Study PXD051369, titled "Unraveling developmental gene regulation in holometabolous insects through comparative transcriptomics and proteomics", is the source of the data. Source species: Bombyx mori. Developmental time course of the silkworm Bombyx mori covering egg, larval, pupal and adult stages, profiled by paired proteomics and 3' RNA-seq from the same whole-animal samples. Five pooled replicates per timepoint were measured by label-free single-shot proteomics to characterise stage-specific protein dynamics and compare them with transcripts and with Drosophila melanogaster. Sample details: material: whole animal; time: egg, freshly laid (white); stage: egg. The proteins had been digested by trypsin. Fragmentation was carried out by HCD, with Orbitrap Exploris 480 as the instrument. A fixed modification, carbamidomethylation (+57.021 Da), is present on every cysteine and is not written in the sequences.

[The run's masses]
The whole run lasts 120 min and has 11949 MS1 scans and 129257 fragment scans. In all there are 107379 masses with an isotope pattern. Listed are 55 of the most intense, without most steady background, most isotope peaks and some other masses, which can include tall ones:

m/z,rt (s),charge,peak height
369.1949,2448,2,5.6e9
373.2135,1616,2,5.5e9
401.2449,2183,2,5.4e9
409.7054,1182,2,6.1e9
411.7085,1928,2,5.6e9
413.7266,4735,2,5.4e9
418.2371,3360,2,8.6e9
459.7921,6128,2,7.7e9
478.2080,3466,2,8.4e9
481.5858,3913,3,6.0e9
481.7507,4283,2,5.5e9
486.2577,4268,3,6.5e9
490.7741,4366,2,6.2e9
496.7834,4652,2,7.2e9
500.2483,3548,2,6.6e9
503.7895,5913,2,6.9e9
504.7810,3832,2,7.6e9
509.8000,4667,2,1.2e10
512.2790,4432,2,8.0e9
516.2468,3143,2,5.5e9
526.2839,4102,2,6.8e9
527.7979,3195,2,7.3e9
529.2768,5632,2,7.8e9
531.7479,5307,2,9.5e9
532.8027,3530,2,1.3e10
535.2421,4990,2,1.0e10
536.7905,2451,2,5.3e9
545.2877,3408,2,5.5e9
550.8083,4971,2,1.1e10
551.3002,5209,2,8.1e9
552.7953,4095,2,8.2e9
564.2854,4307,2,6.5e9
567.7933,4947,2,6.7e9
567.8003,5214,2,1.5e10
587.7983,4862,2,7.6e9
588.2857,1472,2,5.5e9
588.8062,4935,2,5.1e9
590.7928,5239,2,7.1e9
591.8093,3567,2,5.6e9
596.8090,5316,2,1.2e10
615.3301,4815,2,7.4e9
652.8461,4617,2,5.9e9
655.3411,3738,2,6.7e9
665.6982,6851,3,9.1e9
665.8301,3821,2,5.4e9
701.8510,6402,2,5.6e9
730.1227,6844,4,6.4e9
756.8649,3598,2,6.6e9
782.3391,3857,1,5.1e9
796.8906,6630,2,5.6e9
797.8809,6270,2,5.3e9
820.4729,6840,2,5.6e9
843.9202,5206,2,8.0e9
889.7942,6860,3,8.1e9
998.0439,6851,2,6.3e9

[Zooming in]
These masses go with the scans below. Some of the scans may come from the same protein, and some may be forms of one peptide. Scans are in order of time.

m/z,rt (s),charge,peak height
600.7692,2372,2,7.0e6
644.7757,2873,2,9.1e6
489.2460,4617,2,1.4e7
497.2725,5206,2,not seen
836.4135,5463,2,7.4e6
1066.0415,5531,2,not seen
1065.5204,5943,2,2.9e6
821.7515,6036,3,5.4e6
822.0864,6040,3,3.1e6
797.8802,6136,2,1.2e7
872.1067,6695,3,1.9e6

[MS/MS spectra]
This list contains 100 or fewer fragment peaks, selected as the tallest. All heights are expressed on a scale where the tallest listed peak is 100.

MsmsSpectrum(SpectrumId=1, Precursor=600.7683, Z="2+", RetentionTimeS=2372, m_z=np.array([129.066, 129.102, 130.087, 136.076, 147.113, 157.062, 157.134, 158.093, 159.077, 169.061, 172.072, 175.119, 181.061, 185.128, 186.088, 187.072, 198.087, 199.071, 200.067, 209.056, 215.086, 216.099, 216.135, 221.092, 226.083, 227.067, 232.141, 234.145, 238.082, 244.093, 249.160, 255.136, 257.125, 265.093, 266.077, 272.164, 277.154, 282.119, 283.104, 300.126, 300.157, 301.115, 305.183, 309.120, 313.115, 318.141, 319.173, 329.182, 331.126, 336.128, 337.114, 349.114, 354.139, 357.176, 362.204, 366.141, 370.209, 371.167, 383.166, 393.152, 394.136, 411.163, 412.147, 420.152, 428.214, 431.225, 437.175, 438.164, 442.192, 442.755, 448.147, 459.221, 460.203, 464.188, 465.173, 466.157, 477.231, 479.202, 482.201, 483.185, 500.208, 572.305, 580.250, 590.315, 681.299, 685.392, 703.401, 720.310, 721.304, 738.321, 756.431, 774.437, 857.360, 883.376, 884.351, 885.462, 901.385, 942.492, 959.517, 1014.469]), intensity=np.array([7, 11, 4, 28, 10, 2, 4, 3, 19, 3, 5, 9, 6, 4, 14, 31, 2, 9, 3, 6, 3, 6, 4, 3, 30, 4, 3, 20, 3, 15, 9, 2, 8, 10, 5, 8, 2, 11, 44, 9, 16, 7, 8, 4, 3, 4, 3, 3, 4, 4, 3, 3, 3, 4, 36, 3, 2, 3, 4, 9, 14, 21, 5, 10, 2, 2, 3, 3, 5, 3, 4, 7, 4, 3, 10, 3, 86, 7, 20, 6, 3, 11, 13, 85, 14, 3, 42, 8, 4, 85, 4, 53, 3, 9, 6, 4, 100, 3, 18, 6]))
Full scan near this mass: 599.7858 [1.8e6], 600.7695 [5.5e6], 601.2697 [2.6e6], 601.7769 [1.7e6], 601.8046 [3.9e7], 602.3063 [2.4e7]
Labelled peaks:
175.119: y1 +R
232.141: y2 +G
319.173: y3 +S
479.202: y4 +C
580.250: y5 +T
681.299: y6 +T
738.321: y7 +G
901.385: y8 +Y
1014.469: y9 +I
187.072: b2 +DA
300.157: b3 +I
158.093: y1-NH3
282.119: y5-NH3^2
720.310: y7-H2O
883.376: y8-H2O
884.351: y8-NH3
442.192: y8-H2O^2
169.061: b2-H2O
159.077: a2
272.164: a3
420.152: internal GTTC
136.076: imm. Y
Peptide candidates:
* DAIYGTTCSGR, high
Protein: Yellow-fa (693000, Q2HZG5)

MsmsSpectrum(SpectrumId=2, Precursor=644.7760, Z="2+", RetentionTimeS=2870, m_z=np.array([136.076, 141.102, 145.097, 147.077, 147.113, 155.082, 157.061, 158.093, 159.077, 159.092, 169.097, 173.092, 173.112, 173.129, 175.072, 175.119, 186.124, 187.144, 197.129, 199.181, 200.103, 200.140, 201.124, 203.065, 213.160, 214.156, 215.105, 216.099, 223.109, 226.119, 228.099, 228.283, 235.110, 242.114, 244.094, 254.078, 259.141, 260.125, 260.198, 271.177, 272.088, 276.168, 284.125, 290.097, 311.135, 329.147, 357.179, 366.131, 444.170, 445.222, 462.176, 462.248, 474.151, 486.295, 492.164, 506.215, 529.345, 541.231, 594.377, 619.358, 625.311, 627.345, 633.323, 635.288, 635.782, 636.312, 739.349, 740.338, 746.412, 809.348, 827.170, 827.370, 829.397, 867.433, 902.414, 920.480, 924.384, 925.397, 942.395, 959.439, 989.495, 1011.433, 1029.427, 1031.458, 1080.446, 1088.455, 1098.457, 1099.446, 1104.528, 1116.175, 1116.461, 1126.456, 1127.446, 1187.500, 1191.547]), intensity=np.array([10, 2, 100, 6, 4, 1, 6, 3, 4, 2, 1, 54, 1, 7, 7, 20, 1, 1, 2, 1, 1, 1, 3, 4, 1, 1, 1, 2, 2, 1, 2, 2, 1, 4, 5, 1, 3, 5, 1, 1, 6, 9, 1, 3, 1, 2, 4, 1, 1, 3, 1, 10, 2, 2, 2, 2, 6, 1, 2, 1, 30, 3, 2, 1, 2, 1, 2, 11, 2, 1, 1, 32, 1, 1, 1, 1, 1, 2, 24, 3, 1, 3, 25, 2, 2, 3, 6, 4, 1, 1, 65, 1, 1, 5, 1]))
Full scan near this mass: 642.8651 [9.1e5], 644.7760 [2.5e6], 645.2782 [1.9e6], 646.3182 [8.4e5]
Labelled peaks:
175.119: y1 +R
276.168: y2 +T
462.248: y3 +W
625.311: y4 +Y
740.338: y5 +D
827.370: y6 +S
942.395: y7 +D
1029.427: y8 +S
1116.461: y9 +S
1187.500: y10 +A
173.092: b2 +TA
260.125: b3 +S
158.093: y1-NH3
259.141: y2-NH3
445.222: y3-NH3
924.384: y7-H2O
506.215: y8-H2O^2
1098.457: y9-H2O
155.082: b2-H2O
242.114: b3-H2O
329.147: b4-H2O
444.170: b5-H2O
145.097: a2
147.077: internal SS-CO
157.061: internal SS-H2O
159.077: internal AS
175.072: internal SS
203.065: internal SD
272.088: internal SSD-H2O
290.097: internal SSD
366.131: internal SDY
136.076: imm. Y
159.092: imm. W
Peptide candidates:
* TASSDSDYWTR, high
Protein: Yellow-fa (693000, Q2HZG5)

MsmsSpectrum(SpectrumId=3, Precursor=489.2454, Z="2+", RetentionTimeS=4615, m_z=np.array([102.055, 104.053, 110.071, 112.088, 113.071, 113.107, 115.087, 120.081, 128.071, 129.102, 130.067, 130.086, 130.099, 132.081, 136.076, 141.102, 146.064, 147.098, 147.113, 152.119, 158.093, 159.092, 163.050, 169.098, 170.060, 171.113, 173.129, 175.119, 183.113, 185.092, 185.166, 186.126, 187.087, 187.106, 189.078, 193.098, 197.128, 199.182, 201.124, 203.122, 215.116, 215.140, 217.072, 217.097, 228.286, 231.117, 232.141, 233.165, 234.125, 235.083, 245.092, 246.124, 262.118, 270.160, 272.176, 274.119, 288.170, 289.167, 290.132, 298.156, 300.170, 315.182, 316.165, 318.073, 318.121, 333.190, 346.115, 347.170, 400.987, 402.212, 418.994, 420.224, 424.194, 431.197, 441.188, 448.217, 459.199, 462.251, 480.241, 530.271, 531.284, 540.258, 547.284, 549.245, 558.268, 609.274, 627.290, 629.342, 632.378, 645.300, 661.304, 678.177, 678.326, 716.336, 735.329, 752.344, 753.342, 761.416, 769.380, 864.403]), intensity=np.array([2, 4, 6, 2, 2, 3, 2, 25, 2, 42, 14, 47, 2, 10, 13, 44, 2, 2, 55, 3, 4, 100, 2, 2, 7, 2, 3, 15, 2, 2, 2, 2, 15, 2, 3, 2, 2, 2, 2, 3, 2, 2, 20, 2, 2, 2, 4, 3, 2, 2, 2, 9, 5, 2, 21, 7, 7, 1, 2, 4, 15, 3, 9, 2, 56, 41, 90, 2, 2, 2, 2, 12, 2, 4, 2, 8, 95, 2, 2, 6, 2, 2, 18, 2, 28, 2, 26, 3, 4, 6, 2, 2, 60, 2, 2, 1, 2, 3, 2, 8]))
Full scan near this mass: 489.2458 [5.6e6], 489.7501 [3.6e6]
Labelled peaks:
175.119: y1 +R
232.141: y2 +G
333.190: y3 +T
448.217: y4 +D
547.284: y5 +V
678.326: y6 +M
864.403: y7 +W
300.170: b2 +LW
645.300: b5 +MVD
158.093: y1-NH3
215.116: y2-NH3
315.182: y3-H2O
316.165: y3-NH3
661.304: y6-NH3
424.194: y7-NH3^2
627.290: b5-H2O
272.176: a2
480.241: parent-H2O^2
104.053: imm. M
112.088: imm. R-NH3
159.092: imm. W
Peptide candidates:
* LWMVDTGR, high
Protein: Yellow-fa (693000, Q2HZG5)

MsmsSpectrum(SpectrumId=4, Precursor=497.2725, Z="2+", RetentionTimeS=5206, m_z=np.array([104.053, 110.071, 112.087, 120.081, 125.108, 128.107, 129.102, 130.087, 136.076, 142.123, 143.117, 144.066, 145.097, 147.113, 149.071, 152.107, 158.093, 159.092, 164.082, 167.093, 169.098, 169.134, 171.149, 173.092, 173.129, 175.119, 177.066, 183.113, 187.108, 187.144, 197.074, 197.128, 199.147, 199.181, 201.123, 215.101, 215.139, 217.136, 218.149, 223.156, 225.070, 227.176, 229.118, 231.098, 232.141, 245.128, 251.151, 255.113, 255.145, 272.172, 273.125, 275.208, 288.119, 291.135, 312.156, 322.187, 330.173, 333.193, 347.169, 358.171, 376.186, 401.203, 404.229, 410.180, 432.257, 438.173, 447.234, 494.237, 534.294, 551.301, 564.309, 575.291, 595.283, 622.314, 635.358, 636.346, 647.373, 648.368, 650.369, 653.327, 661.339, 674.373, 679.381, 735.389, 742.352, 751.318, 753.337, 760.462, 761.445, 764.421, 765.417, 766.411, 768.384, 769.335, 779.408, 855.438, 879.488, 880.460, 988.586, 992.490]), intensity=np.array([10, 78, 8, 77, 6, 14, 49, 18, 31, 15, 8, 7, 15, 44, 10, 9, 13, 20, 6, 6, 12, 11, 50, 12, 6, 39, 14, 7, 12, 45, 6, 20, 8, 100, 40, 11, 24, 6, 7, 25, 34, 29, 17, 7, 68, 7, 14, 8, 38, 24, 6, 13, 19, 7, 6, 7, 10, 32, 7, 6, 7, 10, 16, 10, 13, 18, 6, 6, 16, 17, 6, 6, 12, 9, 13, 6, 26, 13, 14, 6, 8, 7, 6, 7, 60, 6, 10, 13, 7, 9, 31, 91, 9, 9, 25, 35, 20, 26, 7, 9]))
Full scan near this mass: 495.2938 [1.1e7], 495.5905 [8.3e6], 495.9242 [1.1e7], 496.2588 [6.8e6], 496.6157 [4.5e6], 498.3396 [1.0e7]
Labelled peaks:
147.113: y1 +K
333.193: y2 +W
404.229: y3 +A
551.301: y4 +F
650.369: y5 +V
779.408: y6 +E
880.460: y7 +T
215.139: b2 +LT
129.102: y1-H2O
130.087: y1-NH3
197.128: b2-H2O
187.144: a2
376.186: internal EVF
120.081: imm. F
159.092: imm. W
Peptide candidates:
* LTEVFAWK, high
Protein: Yellow-fa (693000, Q2HZG5)

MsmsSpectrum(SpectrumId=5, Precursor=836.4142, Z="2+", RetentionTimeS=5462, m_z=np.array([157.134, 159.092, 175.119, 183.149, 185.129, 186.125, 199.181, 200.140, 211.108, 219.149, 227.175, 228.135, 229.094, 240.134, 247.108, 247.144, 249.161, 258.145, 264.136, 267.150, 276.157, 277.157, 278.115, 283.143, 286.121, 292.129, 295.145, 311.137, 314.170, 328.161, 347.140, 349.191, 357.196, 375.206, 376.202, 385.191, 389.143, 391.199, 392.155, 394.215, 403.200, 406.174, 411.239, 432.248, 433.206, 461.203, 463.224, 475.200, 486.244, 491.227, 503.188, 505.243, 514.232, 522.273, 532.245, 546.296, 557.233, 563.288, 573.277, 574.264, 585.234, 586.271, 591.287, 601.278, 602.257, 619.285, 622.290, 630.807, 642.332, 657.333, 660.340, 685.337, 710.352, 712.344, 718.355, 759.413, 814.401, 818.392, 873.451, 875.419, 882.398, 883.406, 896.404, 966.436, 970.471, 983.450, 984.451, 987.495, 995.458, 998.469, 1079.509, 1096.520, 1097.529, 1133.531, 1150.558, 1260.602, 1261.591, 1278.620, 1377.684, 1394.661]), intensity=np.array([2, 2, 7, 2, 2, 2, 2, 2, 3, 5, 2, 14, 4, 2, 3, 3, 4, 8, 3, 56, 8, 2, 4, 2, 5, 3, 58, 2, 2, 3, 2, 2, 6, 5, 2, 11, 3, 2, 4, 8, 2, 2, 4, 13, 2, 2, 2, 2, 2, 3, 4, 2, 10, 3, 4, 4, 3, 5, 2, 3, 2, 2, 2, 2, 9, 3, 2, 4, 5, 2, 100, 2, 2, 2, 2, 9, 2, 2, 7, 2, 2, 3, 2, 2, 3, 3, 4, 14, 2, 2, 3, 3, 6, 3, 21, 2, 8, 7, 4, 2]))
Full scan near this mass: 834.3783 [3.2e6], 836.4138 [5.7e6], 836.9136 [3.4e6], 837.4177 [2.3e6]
Labelled peaks:
276.157: y2 +EK
432.248: y4 +GV
563.288: y5 +M
660.340: y6 +P
759.413: y7 +V
873.451: y8 +N
987.495: y9 +N
1150.558: y10 +Y
1278.620: y11 +Q
1377.684: y12 +V
295.145: b2 +FF
394.215: b3 +V
522.273: b4 +Q
685.337: b5 +Y
258.145: y2-H2O
642.332: y6-H2O
970.471: y9-NH3
1133.531: y10-NH3
1260.602: y11-H2O
1261.591: y11-NH3
630.807: y11-H2O^2
376.202: b3-H2O
505.243: b4-NH3
896.404: b7-NH3
995.458: b8-NH3
267.150: a2
200.140: internal VQ-CO
219.149: internal FV-CO
228.135: internal VQ
229.094: internal NN
247.144: internal FV
264.136: internal QY-CO
278.115: internal YN
286.121: internal PMG
292.129: internal QY
328.161: internal NNV
375.206: internal FVQ
385.191: internal VPMG
391.199: internal VQY
392.155: internal YNN
406.174: internal QYN
491.227: internal YNNV
514.232: internal PMGVE
Peptide candidates:
* FFVQYNNVPMGVEK, high
Protein: Yellow-fa (693000, Q2HZG5)

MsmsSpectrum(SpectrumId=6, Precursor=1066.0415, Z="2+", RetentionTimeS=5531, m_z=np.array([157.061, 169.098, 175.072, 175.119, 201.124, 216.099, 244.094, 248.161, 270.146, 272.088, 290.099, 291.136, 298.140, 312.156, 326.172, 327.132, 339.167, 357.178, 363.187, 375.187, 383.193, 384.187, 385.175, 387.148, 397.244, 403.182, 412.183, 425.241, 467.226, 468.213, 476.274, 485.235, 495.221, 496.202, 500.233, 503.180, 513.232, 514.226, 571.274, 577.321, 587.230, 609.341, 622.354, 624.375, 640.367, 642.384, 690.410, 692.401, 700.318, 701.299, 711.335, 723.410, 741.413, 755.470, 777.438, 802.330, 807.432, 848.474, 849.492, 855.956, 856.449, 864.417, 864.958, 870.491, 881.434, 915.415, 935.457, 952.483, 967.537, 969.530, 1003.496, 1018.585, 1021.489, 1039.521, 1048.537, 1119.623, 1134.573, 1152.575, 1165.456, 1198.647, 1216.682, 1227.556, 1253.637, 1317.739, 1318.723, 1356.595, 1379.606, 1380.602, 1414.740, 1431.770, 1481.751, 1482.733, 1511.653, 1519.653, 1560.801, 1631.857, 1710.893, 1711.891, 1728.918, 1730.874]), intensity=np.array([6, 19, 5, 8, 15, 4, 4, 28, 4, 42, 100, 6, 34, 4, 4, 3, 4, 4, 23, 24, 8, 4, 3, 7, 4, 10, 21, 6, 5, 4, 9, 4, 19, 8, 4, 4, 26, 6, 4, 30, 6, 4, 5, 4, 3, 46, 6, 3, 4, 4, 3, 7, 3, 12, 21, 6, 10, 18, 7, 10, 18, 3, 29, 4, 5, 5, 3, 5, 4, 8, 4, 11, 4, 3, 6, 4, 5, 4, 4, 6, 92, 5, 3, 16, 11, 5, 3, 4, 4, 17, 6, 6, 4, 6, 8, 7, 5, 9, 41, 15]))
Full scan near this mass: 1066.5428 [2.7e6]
Labelled peaks:
248.161: y2 +TK
363.187: y3 +D
476.274: y4 +I
577.321: y5 +T
690.410: y6 +I
777.438: y7 +S
848.474: y8 +A
1018.585: y10 +GL
1119.623: y11 +T
1216.682: y12 +P
1317.739: y13 +T
1431.770: y14 +N
1560.801: y15 +E
1631.857: y16 +A
1728.918: y17 +P
864.958: y17^2
175.072: b2 +SS
290.099: b3 +D
403.182: b4 +I
500.233: b5 +P
571.274: b6 +A
700.318: b7 +E
915.415: b9 +NT
1414.740: y14-NH3
807.432: y16-H2O^2
1710.893: y17-H2O
1711.891: y17-NH3
855.956: y17-H2O^2
856.449: y17-NH3^2
157.061: b2-H2O
272.088: b3-H2O
385.175: b4-H2O
375.187: a4
169.098: internal PA
201.124: internal SI
216.099: internal NT
244.094: internal EN
298.140: internal PAE
326.172: internal DIP
357.178: internal TPTG
412.183: internal PAEN
513.232: internal PAENT
Peptide candidates:
* SSDIPAENTPTGLASITIDTK, high
Protein: Yellow-fa (693000, Q2HZG5)

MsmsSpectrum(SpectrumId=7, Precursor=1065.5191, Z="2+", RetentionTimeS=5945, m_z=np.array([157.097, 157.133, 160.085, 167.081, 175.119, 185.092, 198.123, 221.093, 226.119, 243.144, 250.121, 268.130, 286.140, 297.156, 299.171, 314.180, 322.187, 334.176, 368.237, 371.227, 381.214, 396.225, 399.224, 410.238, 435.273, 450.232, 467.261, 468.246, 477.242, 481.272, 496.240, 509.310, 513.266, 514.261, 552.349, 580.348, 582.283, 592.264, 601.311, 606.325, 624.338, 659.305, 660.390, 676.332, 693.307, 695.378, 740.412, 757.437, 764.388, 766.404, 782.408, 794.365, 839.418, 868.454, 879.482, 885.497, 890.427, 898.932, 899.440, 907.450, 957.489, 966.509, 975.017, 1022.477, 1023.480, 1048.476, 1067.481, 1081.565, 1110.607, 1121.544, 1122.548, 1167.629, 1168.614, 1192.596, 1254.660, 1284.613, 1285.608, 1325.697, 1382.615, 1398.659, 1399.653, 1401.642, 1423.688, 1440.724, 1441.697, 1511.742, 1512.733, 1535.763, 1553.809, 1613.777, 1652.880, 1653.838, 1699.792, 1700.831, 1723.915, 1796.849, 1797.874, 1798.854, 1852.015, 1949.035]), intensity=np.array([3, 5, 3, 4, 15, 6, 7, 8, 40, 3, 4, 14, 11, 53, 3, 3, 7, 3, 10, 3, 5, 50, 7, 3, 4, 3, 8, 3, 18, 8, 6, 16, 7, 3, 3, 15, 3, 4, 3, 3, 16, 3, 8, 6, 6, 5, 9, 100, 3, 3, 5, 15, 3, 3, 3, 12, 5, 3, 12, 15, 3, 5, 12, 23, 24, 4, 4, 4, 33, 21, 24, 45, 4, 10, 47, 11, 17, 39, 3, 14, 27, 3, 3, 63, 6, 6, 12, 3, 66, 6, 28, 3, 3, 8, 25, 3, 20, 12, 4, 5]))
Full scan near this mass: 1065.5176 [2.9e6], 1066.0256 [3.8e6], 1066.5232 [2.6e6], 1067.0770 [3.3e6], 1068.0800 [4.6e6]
Labelled peaks:
175.119: y1 +R
477.242: y4 +SNT
592.264: y5 +D
693.307: y6 +T
794.365: y7 +T
907.450: y8 +L
1022.477: y9 +D
1121.544: y10 +V
1284.613: y11 +Y
1398.659: y12 +N
1511.742: y13 +L
1699.792: y15 +ST
1796.849: y16 +P
898.932: y16^2
221.093: b2 +YG
334.176: b3 +I
890.427: y8-NH3
1023.480: y9 isotope
1122.548: y10 isotope
Peptide candidates:
* YGIPSTLNYVDLTTDSNTR, fairly high
Protein: Yellow-fa (693000, Q2HZG5)

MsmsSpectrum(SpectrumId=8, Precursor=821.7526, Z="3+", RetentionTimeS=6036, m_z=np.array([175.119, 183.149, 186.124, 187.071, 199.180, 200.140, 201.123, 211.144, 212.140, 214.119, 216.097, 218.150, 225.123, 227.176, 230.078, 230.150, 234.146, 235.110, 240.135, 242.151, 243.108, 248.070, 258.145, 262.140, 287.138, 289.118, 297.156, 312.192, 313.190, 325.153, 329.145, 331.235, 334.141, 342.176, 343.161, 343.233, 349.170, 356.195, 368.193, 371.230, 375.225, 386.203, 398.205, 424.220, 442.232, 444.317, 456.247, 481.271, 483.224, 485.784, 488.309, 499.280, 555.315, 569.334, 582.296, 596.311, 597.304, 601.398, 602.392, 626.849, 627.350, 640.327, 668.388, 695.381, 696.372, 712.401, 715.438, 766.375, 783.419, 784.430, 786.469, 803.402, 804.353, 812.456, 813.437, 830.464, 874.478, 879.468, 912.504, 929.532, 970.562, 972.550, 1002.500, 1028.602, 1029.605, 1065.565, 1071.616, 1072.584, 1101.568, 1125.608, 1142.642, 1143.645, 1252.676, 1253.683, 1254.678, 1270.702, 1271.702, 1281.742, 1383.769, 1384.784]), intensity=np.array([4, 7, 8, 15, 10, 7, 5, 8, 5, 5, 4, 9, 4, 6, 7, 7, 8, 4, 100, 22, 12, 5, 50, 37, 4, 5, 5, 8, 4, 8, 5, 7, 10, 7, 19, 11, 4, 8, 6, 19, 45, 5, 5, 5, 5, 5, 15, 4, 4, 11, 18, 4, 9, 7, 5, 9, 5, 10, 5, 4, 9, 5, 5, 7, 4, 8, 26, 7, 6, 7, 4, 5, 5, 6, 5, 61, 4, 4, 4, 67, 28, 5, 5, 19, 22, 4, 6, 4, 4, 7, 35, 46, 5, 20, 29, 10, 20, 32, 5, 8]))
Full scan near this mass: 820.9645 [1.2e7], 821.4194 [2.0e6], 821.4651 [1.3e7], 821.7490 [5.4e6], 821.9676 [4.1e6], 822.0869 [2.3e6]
Labelled peaks:
218.150: y2 +AK
331.235: y3 +L
444.317: y4 +I
786.469: y7 +NVE
970.562: y9 +PS
485.784: y9^2
1071.616: y10 +T
1281.742: y12 +PL
187.071: b2 +DA
334.141: b3 +F
200.140: y2-H2O
201.123: y2-NH3
Peptide candidates:
* DAFSCWNTAKPLTPSNVEILAK with an M+1 precursor, fairly high
Protein: Yellow-fa (693000, Q2HZG5)

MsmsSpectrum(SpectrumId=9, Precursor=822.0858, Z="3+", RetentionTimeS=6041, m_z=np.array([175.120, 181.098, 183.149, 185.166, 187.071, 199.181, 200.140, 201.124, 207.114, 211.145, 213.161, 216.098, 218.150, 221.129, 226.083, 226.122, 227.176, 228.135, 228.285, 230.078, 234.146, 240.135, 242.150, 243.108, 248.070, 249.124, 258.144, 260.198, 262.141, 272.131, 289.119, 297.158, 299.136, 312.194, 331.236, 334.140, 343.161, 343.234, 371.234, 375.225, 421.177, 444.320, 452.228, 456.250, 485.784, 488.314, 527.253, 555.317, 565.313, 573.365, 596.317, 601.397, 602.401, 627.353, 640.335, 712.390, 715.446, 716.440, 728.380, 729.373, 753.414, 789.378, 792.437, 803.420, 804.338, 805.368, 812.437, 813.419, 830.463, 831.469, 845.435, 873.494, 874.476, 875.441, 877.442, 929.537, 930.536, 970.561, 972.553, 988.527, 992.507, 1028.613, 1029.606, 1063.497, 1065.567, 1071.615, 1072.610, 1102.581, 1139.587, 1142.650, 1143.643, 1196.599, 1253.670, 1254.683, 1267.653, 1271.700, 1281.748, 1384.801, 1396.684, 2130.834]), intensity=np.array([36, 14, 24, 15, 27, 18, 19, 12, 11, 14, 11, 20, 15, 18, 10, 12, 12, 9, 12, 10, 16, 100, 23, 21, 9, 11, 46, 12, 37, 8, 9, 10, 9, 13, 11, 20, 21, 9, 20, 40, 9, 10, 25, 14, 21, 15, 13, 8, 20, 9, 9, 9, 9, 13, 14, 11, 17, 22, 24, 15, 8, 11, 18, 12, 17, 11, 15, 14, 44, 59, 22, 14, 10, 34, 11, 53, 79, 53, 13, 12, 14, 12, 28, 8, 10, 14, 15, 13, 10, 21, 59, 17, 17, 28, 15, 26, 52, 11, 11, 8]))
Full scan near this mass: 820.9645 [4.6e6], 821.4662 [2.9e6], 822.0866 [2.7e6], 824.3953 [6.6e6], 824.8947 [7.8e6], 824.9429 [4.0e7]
Labelled peaks:
218.150: y2 +AK
331.236: y3 +L
444.320: y4 +I
573.365: y5 +E
873.494: y8 +SNV
970.561: y9 +P
485.784: y9^2
1071.615: y10 +T
1281.748: y12 +PL
187.071: b2 +DA
334.140: b3 +F
421.177: b4 +S
200.140: y2-H2O
201.124: y2-NH3
1072.610: y10 isotope
Peptide candidates:
* DAFSCWNTAKPLTPSNVEILAK with an M+2 precursor, medium
* DAFSCWN(deam)TAKPLTPSNVEILAK with an M+1 precursor, very low
A deamidated peptide is hard to tell from a heavier isotope of the unmodified one.
Protein: Yellow-fa (693000, Q2HZG5)

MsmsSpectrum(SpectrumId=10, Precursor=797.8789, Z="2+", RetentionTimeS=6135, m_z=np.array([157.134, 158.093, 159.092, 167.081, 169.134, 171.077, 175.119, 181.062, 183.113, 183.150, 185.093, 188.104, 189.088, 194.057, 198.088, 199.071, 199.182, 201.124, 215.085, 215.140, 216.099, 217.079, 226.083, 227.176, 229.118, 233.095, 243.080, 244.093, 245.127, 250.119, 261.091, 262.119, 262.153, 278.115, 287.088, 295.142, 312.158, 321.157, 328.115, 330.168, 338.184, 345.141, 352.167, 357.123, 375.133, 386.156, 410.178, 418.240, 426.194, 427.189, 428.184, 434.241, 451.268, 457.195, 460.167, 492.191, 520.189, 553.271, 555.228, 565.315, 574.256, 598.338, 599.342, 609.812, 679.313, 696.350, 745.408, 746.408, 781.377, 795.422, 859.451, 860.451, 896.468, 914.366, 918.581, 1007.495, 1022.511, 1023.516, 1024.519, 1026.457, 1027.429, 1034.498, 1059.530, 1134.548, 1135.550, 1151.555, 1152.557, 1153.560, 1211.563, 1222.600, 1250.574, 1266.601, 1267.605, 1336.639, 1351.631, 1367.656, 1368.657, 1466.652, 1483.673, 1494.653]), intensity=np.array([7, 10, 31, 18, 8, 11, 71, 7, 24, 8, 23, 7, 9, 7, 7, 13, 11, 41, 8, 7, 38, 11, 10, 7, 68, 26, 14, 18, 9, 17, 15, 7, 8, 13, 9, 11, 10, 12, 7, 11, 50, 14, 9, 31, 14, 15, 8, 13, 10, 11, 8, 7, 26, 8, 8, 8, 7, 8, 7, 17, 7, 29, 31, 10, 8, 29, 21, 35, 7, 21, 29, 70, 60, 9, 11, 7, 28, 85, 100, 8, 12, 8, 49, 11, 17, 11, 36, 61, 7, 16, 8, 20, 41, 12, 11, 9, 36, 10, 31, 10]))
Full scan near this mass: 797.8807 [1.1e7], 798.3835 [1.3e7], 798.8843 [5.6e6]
Labelled peaks:
175.119: y1 +R
338.184: y2 +Y
451.268: y3 +I
598.338: y4 +F
745.408: y5 +F
859.451: y6 +N
1022.511: y7 +Y
1151.555: y8 +E
229.118: b2 +LD
330.168: b3 +T
158.093: y1-NH3
321.157: y2-NH3
434.241: y3-NH3
312.158: b3-H2O
426.194: b4-H2O
427.189: b4-NH3
201.124: a2
345.141: internal TNE
460.167: internal DTNE
Peptide candidates:
* LDTNEYNFFIYR, high
Protein: Yellow-fa (693000, Q2HZG5)
Likely also present: EMNYYTVMFGVSR, 2+, precursor 798.87. Ions: b2 261.091, y2 262.153, b3 375.133, y4 418.240, y5 565.315, y6 696.350, y7 795.422, y8 896.468, y9 1059.530, y10 1222.600, y11 1336.639

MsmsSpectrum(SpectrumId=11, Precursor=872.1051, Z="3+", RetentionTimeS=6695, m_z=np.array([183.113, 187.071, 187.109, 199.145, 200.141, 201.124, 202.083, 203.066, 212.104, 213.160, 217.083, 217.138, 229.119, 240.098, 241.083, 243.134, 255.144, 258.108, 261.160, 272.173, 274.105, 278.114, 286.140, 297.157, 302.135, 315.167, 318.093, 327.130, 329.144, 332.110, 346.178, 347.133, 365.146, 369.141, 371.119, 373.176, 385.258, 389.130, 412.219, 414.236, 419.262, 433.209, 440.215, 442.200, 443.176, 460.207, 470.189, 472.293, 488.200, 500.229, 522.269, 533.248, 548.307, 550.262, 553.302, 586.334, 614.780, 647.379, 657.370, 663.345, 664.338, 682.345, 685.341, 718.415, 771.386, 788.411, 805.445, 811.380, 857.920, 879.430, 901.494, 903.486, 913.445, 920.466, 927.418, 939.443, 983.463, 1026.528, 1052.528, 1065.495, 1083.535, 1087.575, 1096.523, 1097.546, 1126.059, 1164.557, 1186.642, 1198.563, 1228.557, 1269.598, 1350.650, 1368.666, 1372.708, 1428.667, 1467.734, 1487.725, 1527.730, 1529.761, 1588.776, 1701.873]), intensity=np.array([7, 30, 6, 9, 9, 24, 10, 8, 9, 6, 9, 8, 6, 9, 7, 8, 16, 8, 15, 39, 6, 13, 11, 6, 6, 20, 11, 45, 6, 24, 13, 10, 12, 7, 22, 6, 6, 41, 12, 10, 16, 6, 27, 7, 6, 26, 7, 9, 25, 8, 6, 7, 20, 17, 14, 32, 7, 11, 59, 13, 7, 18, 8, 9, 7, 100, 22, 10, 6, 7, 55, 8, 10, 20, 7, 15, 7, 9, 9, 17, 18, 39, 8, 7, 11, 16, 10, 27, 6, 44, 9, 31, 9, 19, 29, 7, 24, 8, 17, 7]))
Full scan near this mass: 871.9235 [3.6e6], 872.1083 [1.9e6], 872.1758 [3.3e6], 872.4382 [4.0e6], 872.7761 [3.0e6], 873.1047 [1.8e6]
Labelled peaks:
272.173: y2 +PR
385.258: y3 +L
472.293: y4 +S
586.334: y5 +N
657.370: y6 +A
788.411: y7 +M
901.494: y8 +L
1087.575: y9 +W
1186.642: y10 +V
1372.708: y12 +GE
1487.725: y13 +D
1588.776: y14 +T
1701.873: y15 +I
1126.059: y20^2
201.124: b2 +LS
913.445: b8
1026.528: b9 +I
1428.667: b13
1527.730: b14 +V
255.144: y2-NH3
771.386: y7-NH3
183.113: b2-H2O
346.178: b3-H2O
274.105: internal TDG
286.140: internal GEV
297.157: internal NSL-H2O
315.167: internal NSL
412.219: internal NSLP
550.262: internal PSDLH
663.345: internal PSDLHI
Peptide candidates:
* LSYPSDLHITDGEVWLMANSLPR, high
Protein: Yellow-fa (693000, Q2HZG5)

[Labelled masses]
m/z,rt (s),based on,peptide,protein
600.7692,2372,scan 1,DAIYGTTCSGR,Yellow-fa (Q2HZG5)
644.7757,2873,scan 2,TASSDSDYWTR,Yellow-fa (Q2HZG5)
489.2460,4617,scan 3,LWMVDTGR,Yellow-fa (Q2HZG5)
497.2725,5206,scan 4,LTEVFAWK,Yellow-fa (Q2HZG5)
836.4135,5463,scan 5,FFVQYNNVPMGVEK,Yellow-fa (Q2HZG5)
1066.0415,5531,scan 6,SSDIPAENTPTGLASITIDTK,Yellow-fa (Q2HZG5)
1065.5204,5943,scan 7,YGIPSTLNYVDLTTDSNTR,Yellow-fa (Q2HZG5)
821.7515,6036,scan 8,DAFSCWNTAKPLTPSNVEILAK with an M+1 precursor,Yellow-fa (Q2HZG5)
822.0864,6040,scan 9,DAFSCWNTAKPLTPSNVEILAK with an M+2 precursor (uncertain),Yellow-fa (Q2HZG5)
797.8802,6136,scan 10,LDTNEYNFFIYR,Yellow-fa (Q2HZG5)
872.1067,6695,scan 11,LSYPSDLHITDGEVWLMANSLPR,Yellow-fa (Q2HZG5)

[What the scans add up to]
- Scans 1, 2, 3, 4, 5, 6, 7, 8, 9, 10 and 11: 10 peptides of Yellow-fa (693000, Q2HZG5). These scans cover residues 26-33, 106-119, 133-151, 181-188, 221-241, 336-346, 379-400, 405-427, 433-444 and 449-459 of its 459 residues.